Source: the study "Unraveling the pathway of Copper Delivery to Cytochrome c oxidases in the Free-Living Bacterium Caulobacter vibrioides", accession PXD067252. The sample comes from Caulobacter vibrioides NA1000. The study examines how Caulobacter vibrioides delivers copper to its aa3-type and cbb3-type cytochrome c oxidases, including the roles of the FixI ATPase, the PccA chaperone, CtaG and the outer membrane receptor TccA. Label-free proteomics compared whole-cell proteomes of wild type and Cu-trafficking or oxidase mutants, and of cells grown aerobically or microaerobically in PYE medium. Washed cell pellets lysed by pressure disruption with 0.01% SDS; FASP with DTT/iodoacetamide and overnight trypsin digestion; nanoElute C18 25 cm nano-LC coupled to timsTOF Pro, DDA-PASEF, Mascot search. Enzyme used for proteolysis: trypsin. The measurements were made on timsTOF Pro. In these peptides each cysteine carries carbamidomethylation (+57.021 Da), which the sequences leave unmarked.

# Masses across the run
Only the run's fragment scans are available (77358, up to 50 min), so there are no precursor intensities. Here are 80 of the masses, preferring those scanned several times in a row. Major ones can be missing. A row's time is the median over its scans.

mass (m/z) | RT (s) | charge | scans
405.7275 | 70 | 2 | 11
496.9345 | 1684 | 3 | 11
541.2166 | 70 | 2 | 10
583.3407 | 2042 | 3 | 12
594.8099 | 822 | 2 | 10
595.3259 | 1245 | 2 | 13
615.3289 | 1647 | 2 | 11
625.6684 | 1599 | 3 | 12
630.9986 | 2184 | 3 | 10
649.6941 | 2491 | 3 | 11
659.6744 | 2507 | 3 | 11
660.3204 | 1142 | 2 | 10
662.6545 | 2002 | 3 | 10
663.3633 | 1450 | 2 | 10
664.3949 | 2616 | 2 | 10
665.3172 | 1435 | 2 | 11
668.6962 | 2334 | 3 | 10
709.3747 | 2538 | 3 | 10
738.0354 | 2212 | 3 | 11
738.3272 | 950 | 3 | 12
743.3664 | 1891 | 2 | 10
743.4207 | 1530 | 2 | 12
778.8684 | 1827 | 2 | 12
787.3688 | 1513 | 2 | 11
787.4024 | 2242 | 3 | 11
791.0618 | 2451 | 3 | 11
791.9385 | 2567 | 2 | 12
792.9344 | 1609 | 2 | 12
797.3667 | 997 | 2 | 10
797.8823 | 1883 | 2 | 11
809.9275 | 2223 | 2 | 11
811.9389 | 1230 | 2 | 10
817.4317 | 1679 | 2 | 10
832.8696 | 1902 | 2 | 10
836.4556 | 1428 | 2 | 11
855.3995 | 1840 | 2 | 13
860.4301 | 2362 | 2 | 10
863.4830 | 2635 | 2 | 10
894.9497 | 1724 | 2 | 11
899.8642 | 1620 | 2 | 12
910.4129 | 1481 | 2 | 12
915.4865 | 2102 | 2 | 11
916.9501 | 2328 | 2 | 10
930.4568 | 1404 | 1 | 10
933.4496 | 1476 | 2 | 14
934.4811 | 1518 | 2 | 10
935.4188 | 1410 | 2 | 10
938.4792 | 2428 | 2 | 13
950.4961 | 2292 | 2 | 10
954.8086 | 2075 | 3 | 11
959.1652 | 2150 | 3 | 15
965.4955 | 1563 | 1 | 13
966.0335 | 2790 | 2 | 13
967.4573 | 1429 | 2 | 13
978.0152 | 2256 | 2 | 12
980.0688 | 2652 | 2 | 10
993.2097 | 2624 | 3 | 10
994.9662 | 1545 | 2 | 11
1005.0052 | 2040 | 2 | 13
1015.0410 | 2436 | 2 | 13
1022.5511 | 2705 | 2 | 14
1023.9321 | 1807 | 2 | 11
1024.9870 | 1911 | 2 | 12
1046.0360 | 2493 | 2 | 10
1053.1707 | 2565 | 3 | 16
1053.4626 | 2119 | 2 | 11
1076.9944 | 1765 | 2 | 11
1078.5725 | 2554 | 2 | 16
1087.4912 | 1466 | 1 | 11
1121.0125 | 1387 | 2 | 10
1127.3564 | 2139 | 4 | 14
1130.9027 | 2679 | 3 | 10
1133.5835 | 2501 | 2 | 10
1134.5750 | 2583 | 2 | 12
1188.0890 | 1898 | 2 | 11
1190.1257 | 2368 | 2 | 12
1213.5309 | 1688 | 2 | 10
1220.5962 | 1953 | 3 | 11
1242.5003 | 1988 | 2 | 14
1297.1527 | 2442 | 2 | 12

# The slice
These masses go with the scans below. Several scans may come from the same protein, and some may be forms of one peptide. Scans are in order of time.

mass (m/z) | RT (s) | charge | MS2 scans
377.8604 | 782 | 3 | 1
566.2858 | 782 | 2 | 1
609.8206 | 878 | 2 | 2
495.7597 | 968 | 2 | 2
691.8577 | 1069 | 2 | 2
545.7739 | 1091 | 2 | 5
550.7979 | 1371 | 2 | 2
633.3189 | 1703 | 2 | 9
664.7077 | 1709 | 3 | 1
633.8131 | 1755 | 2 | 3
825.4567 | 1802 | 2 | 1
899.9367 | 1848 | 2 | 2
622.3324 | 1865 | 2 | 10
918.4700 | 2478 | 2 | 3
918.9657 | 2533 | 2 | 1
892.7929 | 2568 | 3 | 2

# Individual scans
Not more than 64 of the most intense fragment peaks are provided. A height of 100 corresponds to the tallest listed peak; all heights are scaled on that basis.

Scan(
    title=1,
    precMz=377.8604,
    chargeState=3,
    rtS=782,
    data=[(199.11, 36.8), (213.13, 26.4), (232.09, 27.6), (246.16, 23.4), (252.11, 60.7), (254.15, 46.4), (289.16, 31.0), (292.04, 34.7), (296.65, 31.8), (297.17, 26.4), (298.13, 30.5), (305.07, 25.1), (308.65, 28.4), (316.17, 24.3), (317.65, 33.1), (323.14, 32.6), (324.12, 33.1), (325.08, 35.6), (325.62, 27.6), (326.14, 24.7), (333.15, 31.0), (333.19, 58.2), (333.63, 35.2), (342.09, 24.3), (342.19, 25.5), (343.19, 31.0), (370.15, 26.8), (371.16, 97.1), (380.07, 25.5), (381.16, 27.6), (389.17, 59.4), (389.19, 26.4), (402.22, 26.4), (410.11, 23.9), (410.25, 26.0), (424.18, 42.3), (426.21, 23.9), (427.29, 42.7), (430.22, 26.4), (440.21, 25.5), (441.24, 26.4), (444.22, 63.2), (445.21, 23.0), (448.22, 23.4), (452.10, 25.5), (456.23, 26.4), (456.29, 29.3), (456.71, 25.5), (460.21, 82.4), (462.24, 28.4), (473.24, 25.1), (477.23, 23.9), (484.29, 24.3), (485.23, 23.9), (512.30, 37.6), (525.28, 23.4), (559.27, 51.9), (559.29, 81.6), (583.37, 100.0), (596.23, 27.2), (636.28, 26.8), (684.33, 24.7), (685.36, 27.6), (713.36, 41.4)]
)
Annotated peaks: 333.19 = y3, 462.24 = y4, 559.29 = y5, 252.11 = b2, 389.17 = b3, 460.21 = b4, 444.22 = y4-H2O, 445.21 = y4-NH3, 371.16 = b3-H2O
Matches:
  HNHALPEASR [99%]
Protein: Urease accessory protein UreH-like transmembrane domain-containing protein (CCNA_00322, A0A0H3C6I5)

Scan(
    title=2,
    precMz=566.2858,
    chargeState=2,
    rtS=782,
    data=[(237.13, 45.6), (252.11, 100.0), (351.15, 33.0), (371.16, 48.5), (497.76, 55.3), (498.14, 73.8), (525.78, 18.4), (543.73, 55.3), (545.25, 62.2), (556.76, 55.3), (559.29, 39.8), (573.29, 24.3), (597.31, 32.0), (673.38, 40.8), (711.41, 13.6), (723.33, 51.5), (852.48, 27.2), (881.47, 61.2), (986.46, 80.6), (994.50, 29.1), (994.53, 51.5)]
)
Annotated peaks: 559.29 = y5, 994.50 = y9, 497.76 = y9++, 252.11 = b2, 573.29 = b5, 371.16 = b3-H2O
Matches:
  HNHALPEASR [90%]
Protein: Urease accessory protein UreH-like transmembrane domain-containing protein (CCNA_00322, A0A0H3C6I5)

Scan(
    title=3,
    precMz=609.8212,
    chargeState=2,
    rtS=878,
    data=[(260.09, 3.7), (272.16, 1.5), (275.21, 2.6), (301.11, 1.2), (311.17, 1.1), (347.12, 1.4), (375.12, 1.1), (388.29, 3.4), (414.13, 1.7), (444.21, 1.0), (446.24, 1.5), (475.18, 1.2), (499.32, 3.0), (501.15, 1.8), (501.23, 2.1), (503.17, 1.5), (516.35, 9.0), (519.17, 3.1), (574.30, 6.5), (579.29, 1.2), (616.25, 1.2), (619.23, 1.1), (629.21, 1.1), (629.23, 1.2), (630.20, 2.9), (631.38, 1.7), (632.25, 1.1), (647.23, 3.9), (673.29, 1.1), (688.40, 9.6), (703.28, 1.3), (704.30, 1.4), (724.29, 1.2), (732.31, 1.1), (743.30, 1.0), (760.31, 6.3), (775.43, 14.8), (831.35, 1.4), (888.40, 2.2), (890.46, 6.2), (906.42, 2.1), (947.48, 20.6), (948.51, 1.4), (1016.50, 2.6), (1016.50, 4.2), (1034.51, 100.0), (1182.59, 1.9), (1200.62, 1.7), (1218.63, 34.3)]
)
Annotated peaks: 275.21 = y2, 388.29 = y3, 516.35 = y4, 631.38 = y5, 688.40 = y6, 775.43 = y7, 890.46 = y8, 947.48 = y9, 1034.51 = y10, 574.30 = y11++, 272.16 = b3, 444.21 = b5, 703.28 = b8, 831.35 = b9, 499.32 = y4-NH3, 1016.50 = y10-H2O, 311.17 = b4-H2O, 1218.63 = parent, 260.09 = int. SGD, 301.11 = int. GDQ, 347.12 = int. SGDS, 375.12 = int. DSGD
Matches:
  AISGDSGDQLKK [99%]
Protein: AMP nucleosidase (amn, A0A0H3C461)

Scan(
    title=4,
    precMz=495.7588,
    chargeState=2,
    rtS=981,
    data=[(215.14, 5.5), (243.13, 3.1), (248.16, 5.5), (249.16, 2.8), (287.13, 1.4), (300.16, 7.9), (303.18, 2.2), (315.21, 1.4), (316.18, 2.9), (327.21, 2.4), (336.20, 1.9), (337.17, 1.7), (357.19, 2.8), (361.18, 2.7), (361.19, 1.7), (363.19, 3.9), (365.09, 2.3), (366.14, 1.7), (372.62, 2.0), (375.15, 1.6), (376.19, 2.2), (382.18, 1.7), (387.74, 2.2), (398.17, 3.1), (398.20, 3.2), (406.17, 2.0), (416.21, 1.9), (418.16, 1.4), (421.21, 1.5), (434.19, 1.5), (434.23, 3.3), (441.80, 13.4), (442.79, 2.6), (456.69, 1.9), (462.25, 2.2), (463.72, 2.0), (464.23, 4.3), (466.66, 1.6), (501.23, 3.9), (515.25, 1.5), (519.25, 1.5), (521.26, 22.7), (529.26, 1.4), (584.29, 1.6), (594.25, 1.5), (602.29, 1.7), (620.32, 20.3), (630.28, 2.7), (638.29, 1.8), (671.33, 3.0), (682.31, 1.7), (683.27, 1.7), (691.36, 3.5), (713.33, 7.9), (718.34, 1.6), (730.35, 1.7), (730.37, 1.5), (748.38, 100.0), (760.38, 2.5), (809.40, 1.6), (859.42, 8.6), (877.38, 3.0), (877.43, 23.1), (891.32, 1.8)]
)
Annotated peaks: 248.16 = y2, 363.19 = y3, 434.23 = y4, 521.26 = y5, 620.32 = y6, 691.36 = y7, 748.38 = y8, 877.43 = y9, 243.13 = b2, 300.16 = b3, 416.21 = y4-H2O, 730.37 = y8-H2O, 859.42 = y9-H2O, 215.14 = a2, 375.15 = int. SADT
Matches:
  IEGAVSADTK [99%]
Protein: M28 Zn-Peptidase (CCNA_00933, A0A0H3C4Z2)

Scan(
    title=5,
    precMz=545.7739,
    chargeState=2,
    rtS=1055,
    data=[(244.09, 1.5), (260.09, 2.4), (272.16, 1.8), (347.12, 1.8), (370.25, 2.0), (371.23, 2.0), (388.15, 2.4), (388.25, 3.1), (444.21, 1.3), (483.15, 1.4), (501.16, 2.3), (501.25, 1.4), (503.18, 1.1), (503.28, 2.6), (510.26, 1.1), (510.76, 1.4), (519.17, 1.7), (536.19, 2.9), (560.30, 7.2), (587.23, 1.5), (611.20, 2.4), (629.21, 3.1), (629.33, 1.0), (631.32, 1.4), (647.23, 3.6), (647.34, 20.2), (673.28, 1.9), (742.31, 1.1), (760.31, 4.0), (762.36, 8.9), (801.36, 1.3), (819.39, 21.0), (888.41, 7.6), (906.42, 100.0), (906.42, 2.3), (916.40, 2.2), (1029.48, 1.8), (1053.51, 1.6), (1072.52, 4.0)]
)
Compared with scan 3, this peptide measures about 128.09 Da lighter. Shared peaks include scan 3's b3 and b5. Moved by the same mass: scan 3's y4 to 388.25 (y3 here), y5 to 503.28 (y4 here), y6 to 560.30 (y5 here), y7 to 647.34 (y6 here), y8 to 762.36 (y7 here).
Annotated peaks: 388.25 = y3, 503.28 = y4, 560.30 = y5, 647.34 = y6, 762.36 = y7, 819.39 = y8, 906.42 = y9, 510.26 = y10++, 272.16 = b3, 444.21 = b5, 370.25 = y3-H2O, 371.23 = y3-NH3, 629.33 = y6-H2O, 888.41 = y9-H2O, 501.25 = y10-H2O++, 244.09 = int. DQ, 260.09 = int. SGD, 347.12 = int. SGDS, 388.15 = int. SGDQ
Matches:
  AISGDSGDQLK [99%]
Protein: AMP nucleosidase (amn, A0A0H3C461)

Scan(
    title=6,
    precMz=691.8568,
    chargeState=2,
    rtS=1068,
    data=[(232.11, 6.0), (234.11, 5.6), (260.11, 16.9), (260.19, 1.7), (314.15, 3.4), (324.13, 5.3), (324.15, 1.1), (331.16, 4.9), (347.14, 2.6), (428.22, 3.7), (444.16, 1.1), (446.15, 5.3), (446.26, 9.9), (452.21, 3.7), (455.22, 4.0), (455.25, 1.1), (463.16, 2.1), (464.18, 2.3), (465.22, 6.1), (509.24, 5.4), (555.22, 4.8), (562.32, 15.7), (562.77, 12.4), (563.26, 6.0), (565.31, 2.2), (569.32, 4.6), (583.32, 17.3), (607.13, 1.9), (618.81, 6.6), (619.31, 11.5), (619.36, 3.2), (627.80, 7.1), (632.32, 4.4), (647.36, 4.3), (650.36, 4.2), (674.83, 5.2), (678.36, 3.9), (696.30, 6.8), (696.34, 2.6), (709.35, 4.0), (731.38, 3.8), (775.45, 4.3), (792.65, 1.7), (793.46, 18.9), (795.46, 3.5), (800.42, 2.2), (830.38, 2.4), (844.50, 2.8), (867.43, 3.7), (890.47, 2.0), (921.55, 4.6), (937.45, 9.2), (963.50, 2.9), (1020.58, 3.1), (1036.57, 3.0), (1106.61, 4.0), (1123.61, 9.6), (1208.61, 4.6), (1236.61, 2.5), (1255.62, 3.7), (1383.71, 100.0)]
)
Annotated peaks: 446.26 = y4, 583.32 = y5, 793.46 = y7, 921.55 = y8, 1036.57 = y9, 1123.61 = y10, 562.32 = y10++, 260.11 = b2, 347.14 = b3, 937.45 = b8, 1236.61 = b11, 618.81 = b11++, 565.31 = y5-H2O, 775.45 = y7-H2O, 444.16 = b4-H2O, 232.11 = a2, 1208.61 = a11, 331.16 = int. SDK
Matches:
  CVSDKPLHGEIK [99%]
Protein: AMP nucleosidase (amn, A0A0H3C461)

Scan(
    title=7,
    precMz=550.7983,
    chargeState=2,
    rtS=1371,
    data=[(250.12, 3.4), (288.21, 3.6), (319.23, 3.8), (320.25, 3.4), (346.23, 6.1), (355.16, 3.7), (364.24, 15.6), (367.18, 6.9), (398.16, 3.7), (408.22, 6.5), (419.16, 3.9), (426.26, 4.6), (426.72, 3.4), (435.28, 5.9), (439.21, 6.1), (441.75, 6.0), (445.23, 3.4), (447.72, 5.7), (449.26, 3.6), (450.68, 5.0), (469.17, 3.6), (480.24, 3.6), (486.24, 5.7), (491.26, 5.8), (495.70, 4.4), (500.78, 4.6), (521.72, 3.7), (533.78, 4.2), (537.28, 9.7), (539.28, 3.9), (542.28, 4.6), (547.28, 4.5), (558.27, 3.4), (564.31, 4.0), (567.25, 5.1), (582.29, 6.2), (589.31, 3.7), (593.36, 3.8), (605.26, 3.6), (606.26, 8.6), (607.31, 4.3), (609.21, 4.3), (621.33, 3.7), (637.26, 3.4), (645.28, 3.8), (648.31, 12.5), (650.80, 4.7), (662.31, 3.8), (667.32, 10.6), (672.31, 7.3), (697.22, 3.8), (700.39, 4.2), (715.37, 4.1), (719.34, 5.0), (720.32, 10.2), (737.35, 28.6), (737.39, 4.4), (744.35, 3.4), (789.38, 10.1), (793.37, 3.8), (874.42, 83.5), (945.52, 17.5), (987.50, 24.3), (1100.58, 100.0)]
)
Annotated peaks: 537.28 = y5, 737.35 = y7, 874.42 = y8, 987.50 = y9, 364.24 = b3, 435.28 = b4, 564.31 = b5, 621.33 = b6, 945.52 = b9, 648.31 = y6-H2O, 719.34 = y7-H2O, 720.32 = y7-NH3, 346.23 = b3-H2O, 542.28 = parent-NH3++, 1100.58 = parent, 355.16 = int. AEGP
Matches:
  LLHAEGPNLH [99%]
Protein: AMP nucleosidase (amn, A0A0H3C461)

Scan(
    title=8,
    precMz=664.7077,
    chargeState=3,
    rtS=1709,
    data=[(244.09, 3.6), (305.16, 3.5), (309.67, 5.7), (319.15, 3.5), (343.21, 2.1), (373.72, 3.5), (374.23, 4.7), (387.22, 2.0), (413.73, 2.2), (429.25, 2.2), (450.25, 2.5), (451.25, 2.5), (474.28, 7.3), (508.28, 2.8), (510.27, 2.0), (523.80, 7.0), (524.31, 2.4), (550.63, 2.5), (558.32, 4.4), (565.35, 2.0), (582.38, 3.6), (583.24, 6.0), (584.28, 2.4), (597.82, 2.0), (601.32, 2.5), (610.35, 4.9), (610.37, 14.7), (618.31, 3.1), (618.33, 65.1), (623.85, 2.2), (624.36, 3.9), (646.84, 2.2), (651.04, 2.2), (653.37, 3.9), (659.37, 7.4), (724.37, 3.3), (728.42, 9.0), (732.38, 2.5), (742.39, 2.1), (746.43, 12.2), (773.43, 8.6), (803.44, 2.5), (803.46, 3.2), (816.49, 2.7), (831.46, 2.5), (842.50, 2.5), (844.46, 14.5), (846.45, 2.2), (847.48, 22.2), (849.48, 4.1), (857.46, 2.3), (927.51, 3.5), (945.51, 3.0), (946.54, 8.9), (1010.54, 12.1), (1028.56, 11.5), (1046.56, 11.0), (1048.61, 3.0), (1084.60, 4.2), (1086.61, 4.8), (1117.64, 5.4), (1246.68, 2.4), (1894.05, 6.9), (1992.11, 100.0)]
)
Annotated peaks: 450.25 = y3, 618.33 = y5, 309.67 = y5++, 746.43 = y6, 373.72 = y6++, 847.48 = y7, 946.54 = y8, 610.35 = y11++, 550.63 = y15+++, 343.21 = b3, 610.37 = b6, 773.43 = b7, 387.22 = b7++, 844.46 = b8, 945.51 = b9, 1046.56 = b10, 523.80 = b10++, 1246.68 = b12, 623.85 = b12++, 305.16 = y2-NH3, 601.32 = y5-NH3, 413.73 = b8-H2O++, 927.51 = b9-H2O, 1028.56 = b10-H2O, 1992.11 = parent
Matches:
  VSRPGIYATTVTKPAQFR [99%]
Protein: AMP nucleosidase (amn, A0A0H3C461)

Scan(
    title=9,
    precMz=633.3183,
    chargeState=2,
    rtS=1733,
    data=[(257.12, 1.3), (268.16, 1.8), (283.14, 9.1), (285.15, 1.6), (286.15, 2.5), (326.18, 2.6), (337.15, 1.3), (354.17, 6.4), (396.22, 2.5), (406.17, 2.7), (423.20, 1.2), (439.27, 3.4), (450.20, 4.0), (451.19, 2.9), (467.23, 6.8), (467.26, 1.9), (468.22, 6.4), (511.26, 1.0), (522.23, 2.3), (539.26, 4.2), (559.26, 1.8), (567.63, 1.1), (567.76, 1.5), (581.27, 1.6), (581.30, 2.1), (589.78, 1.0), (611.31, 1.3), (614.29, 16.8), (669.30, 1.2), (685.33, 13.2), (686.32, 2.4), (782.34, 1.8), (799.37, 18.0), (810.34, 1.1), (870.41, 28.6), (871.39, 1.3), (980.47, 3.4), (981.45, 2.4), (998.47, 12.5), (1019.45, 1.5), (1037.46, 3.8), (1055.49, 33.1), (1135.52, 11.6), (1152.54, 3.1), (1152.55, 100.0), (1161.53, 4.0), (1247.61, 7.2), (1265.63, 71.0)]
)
Annotated peaks: 467.23 = y3, 614.29 = y4, 685.33 = y5, 799.37 = y6, 870.41 = y7, 998.47 = y8, 1055.49 = y9, 1152.55 = y10, 268.16 = b3, 396.22 = b4, 467.26 = b5, 581.30 = b6, 286.15 = y2-H2O, 450.20 = y3-NH3, 981.45 = y8-NH3, 1135.52 = y10-NH3, 567.76 = y10-H2O++, 439.27 = a5, 1265.63 = parent, 283.14 = int. PGQ, 354.17 = int. PGQA, 468.22 = int. PGQAN, 539.26 = int. PGQANA
Matches:
  LPGQANAFYER [99%]
Protein: AMP nucleosidase (amn, A0A0H3C461)

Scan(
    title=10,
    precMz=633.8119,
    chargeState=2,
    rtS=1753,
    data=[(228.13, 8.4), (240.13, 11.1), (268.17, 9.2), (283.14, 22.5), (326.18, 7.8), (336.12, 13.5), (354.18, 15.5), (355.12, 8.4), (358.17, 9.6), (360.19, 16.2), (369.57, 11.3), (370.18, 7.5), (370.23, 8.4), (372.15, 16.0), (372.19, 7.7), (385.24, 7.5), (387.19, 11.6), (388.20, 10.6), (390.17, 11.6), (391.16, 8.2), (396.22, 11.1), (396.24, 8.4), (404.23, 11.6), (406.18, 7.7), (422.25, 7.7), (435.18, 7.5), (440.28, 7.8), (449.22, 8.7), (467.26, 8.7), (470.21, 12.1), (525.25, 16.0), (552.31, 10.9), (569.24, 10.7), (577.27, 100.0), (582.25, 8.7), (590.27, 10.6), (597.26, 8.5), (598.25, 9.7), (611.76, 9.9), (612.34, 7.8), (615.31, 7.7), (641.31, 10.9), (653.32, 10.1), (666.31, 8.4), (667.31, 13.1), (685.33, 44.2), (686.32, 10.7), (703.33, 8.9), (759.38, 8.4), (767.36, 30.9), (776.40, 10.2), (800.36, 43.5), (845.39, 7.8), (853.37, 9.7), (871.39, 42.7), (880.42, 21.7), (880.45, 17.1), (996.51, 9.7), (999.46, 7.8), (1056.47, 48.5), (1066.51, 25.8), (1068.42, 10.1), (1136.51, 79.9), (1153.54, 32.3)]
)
Compared with scan 9, the neutral mass is about 0.99 Da heavier. Shared peaks include scan 9's b3, b4, b5 and y5. Moved by the same mass: that scan's y6 to 800.36, y7 to 871.39, y8 to 999.46, y9 to 1056.47, y10 to 1153.54.
Annotated peaks: 685.33 = y5, 800.36 = y6, 871.39 = y7, 999.46 = y8, 1056.47 = y9, 1153.54 = y10, 577.27 = y10++, 268.17 = b3, 396.22 = b4, 467.26 = b5, 653.32 = b7, 449.22 = y3-H2O, 667.31 = y5-H2O, 853.37 = y7-H2O, 1136.51 = y10-NH3, 283.14 = int. PGQ, 354.18 = int. PGQA, 372.15 = int. GQAN[Deamidated]
Matches:
  LPGQAN[Deamidated]AFYER [98%]
Protein: AMP nucleosidase (amn, A0A0H3C461)

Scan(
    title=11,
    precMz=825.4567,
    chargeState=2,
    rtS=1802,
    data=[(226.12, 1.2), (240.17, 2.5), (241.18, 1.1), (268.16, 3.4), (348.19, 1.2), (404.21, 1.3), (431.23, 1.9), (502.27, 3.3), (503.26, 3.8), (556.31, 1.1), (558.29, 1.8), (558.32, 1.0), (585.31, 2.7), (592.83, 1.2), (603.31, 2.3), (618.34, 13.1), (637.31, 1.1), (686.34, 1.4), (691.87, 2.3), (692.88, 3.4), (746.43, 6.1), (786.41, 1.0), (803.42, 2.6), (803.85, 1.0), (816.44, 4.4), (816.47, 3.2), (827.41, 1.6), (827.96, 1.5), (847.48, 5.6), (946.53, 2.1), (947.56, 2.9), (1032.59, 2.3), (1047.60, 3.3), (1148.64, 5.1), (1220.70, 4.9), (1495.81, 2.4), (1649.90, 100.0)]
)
Compared with scan 8, the neutral mass is about 342.20 Da lighter. Recurring here: that scan's y5, y6, y7 and y8. Moved by the same mass: scan 8's b6 to 268.16 (b3 here), b7 to 431.23 (b4 here), b8 to 502.27 (b5 here), b9 to 603.31 (b6 here).
Annotated peaks: 618.34 = y5, 746.43 = y6, 847.48 = y7, 946.53 = y8, 1047.60 = y9, 1148.64 = y10, 691.87 = y12++, 1495.81 = y13, 268.16 = b3, 431.23 = b4, 502.27 = b5, 603.31 = b6, 803.42 = b8, 1032.59 = b10, 585.31 = b6-H2O, 686.34 = b7-H2O, 556.31 = b11-H2O++, 240.17 = a3, 816.44 = parent-H2O++, 1649.90 = parent, 348.19 = int. IYA
Matches:
  PGIYATTVTKPAQFR [99%]
Protein: AMP nucleosidase (amn, A0A0H3C461)

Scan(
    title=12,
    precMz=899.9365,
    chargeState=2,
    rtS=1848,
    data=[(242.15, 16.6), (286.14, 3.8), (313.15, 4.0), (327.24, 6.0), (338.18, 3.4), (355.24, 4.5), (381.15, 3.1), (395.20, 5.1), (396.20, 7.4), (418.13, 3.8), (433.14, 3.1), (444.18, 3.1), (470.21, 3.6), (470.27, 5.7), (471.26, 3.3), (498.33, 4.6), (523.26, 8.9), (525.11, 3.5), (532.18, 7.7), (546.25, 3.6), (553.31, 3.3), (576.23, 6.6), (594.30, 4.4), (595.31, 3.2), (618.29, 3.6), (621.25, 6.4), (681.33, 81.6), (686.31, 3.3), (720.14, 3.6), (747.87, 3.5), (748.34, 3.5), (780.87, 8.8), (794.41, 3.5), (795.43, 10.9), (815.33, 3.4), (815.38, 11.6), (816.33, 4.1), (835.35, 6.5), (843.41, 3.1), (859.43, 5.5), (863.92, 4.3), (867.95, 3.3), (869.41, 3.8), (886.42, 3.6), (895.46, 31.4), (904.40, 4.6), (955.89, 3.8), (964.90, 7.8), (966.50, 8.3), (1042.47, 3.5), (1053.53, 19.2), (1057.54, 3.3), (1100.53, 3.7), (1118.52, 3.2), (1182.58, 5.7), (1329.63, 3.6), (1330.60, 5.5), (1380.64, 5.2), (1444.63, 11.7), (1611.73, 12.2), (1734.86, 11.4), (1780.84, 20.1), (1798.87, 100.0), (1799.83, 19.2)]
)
Annotated peaks: 338.18 = y2, 395.20 = y3, 523.26 = y4, 594.30 = y5, 681.33 = y6, 794.41 = y7, 895.46 = y8, 966.50 = y9, 1053.53 = y10, 1182.58 = y11, 1329.63 = y12, 1444.63 = y13, 242.15 = b3, 355.24 = b4, 470.27 = b5, 904.40 = b9, 1118.52 = b11, 1380.64 = y13-CH4SO, 1611.73 = y15-NH3, 1100.53 = b11-H2O, 1798.87 = parent
Matches:
  AVAIDM[Oxidation]ESATISAQGYR [99%]
Protein: AMP nucleosidase (amn, A0A0H3C461)

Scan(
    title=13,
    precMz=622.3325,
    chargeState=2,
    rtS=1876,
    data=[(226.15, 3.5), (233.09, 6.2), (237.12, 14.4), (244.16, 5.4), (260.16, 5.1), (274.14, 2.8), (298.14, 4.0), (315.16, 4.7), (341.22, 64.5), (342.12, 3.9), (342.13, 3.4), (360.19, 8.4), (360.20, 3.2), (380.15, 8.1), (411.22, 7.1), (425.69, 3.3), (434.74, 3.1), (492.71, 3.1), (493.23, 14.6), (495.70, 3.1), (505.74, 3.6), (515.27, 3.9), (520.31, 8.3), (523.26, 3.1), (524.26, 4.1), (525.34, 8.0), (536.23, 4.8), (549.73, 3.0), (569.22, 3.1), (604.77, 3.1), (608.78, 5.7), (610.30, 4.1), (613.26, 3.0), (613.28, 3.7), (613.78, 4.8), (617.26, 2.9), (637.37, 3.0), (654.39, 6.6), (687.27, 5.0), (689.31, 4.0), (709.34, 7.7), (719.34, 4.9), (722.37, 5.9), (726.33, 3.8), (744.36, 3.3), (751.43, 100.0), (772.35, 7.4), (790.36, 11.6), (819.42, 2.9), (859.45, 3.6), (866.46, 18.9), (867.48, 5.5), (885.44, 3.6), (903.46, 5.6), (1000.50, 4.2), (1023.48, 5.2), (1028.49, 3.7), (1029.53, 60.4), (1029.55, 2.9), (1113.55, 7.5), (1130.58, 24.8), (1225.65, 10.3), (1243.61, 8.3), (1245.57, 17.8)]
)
Annotated peaks: 244.16 = y2, 341.22 = y3, 525.34 = y5, 654.39 = y6, 751.43 = y7, 866.46 = y8, 1029.53 = y9, 515.27 = y9++, 1130.58 = y10, 493.23 = b4, 719.34 = b6, 790.36 = b7, 903.46 = b8, 1000.50 = b9, 226.15 = y2-H2O, 1113.55 = y10-NH3, 360.19 = b3-H2O, 772.35 = b7-H2O, 885.44 = b8-H2O, 342.13 = int. DPE, 380.15 = int. TYD, 411.22 = int. PEAL
Matches:
  LTYDPEALPPK [99%]
Protein: AMP nucleosidase (amn, A0A0H3C461)

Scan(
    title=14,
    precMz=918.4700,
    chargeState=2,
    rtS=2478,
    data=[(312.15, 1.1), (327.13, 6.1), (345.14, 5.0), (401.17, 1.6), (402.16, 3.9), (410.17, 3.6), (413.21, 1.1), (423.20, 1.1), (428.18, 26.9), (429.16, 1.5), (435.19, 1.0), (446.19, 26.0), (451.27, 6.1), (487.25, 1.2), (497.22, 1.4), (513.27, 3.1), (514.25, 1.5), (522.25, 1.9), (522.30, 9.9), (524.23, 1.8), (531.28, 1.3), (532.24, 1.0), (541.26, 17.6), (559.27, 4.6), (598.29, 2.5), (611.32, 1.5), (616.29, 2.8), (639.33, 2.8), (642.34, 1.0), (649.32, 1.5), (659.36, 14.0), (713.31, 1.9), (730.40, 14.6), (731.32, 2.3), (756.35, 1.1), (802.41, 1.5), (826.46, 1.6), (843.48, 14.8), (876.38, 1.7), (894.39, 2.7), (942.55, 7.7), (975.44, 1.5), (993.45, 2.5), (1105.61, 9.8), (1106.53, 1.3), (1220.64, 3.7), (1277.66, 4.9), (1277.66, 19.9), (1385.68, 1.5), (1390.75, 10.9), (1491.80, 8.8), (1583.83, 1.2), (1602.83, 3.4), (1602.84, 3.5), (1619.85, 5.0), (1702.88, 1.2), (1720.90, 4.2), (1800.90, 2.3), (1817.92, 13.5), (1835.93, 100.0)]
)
Annotated peaks: 451.27 = y3, 522.30 = y4, 659.36 = y5, 730.40 = y6, 843.48 = y7, 942.55 = y8, 1105.61 = y9, 1220.64 = y10, 1277.66 = y11, 639.33 = y11++, 1390.75 = y12, 1491.80 = y13, 1619.85 = y14, 1720.90 = y15, 345.14 = b3, 446.19 = b4, 559.27 = b5, 616.29 = b6, 731.32 = b7, 894.39 = b8, 993.45 = b9, 1106.53 = b10, 1385.68 = b13, 642.34 = y5-NH3, 826.46 = y7-NH3, 1602.83 = y14-NH3, 1702.88 = y15-H2O, 327.13 = b3-H2O, 428.18 = b4-H2O, 429.16 = b4-NH3, 541.26 = b5-H2O, 598.29 = b6-H2O, 713.31 = b7-H2O, 876.38 = b8-H2O, 975.44 = b9-H2O, 531.28 = a5, 1835.93 = parent, 435.19 = int. GDYV
Matches:
  DTQTIGDYVLAHAYLR [99%]
Protein: AMP nucleosidase (amn, A0A0H3C461)

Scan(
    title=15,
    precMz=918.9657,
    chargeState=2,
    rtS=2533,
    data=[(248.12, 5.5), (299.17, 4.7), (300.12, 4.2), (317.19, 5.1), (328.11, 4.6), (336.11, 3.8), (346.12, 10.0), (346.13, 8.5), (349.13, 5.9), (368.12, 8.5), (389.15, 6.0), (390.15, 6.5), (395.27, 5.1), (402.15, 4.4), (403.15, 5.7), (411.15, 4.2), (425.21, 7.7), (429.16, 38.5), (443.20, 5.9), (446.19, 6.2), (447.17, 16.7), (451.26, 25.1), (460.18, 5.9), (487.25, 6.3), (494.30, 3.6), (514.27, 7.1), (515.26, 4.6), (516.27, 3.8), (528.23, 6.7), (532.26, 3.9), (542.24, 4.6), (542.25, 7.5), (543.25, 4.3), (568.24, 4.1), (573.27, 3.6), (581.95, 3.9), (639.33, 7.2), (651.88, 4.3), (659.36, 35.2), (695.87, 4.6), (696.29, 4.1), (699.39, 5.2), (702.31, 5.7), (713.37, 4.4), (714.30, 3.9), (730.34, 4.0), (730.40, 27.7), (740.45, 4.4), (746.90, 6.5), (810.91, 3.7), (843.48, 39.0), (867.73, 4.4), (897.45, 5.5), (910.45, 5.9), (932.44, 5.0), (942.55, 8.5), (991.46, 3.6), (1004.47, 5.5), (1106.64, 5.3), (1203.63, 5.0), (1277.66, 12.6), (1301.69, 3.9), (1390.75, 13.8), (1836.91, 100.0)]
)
Relative to scan 14, the neutral mass is about 0.99 Da heavier. The peaks in common include scan 14's y3, y5, y6, y7, y8, y11, y11++ and y12. Moved by the same mass: scan 14's b4 to 447.17.
Annotated peaks: 451.26 = y3, 659.36 = y5, 730.40 = y6, 843.48 = y7, 942.55 = y8, 1277.66 = y11, 639.33 = y11++, 1390.75 = y12, 695.87 = y12++, 810.91 = y14++, 346.12 = b3, 447.17 = b4, 713.37 = y6-NH3, 1203.63 = y10-NH3, 328.11 = b3-H2O, 429.16 = b4-H2O, 542.24 = b5-H2O, 714.30 = b7-H2O, 910.45 = parent-NH3++, 1836.91 = parent, 336.11 = int. GDY
Matches:
  DTQ[Deamidated]TIGDYVLAHAYLR [98%]
Protein: AMP nucleosidase (amn, A0A0H3C461)

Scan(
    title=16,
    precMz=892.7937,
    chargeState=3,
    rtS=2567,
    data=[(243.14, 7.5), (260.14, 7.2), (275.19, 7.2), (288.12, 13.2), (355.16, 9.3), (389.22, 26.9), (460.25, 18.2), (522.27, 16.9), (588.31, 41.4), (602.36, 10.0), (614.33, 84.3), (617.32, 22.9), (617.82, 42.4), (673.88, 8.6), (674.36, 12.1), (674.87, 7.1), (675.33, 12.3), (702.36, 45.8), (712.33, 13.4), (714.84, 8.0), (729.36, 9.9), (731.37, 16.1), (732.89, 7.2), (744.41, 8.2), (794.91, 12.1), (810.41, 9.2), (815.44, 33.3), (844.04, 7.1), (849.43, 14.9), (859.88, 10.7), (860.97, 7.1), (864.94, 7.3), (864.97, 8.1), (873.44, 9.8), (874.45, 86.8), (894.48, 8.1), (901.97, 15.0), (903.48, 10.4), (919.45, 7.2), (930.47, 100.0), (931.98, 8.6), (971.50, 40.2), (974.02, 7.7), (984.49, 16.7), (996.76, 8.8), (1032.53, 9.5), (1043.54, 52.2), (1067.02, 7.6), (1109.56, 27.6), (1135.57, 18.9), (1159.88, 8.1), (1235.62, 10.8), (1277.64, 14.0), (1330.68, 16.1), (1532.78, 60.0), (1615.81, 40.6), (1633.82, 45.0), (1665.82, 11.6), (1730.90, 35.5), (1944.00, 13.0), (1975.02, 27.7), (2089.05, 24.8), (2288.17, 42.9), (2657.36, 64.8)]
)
Annotated peaks: 389.22 = y3, 460.25 = y4, 588.31 = y5, 702.36 = y6, 815.44 = y7, 930.47 = y8, 1043.54 = y9, 522.27 = y9++, 1330.68 = y12, 901.97 = y16++, 614.33 = b5, 874.45 = b7, 971.50 = b8, 617.32 = b10++, 731.37 = b12++, 1532.78 = b13, 1633.82 = b14, 1975.02 = b17, 2089.05 = b18, 2288.17 = b20, 1615.81 = b14-H2O, 864.94 = b15-H2O++, 1135.57 = b20-H2O++, 288.12 = int. DAT
Matches:
  SRQEIPYPYVLDATIDLNQADVR [99%]
Protein: AMP nucleosidase (amn, A0A0H3C461)

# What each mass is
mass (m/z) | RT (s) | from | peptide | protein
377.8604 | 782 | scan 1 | HNHALPEASR | Urease accessory protein UreH-like transmembrane domain-containing protein (A0A0H3C6I5)
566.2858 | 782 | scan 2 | HNHALPEASR | Urease accessory protein UreH-like transmembrane domain-containing protein (A0A0H3C6I5)
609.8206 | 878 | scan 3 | AISGDSGDQLKK | amn
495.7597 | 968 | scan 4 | IEGAVSADTK | M28 Zn-Peptidase (A0A0H3C4Z2)
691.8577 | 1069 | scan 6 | CVSDKPLHGEIK | amn
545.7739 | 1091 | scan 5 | AISGDSGDQLK | amn
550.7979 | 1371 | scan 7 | LLHAEGPNLH | amn
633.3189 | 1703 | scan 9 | LPGQANAFYER | amn
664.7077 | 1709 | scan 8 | VSRPGIYATTVTKPAQFR | amn
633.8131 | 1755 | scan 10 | LPGQAN[Deamidated]AFYER | amn
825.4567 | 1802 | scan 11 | PGIYATTVTKPAQFR | amn
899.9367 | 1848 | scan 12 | AVAIDM[Oxidation]ESATISAQGYR | amn
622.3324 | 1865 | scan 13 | LTYDPEALPPK | amn
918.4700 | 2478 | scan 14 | DTQTIGDYVLAHAYLR | amn
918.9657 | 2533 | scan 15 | DTQ[Deamidated]TIGDYVLAHAYLR | amn
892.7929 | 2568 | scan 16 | SRQEIPYPYVLDATIDLNQADVR | amn

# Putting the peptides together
- Scans 3, 5, 6, 7, 8, 9, 10, 11, 12, 13, 14, 15 and 16: 11 peptides of AMP nucleosidase (amn, A0A0H3C461). These scans cover residues 56-66, 74-91, 114-136, 311-326, 357-368, 399-415, 425-447 and 462-471 of its 484 residues.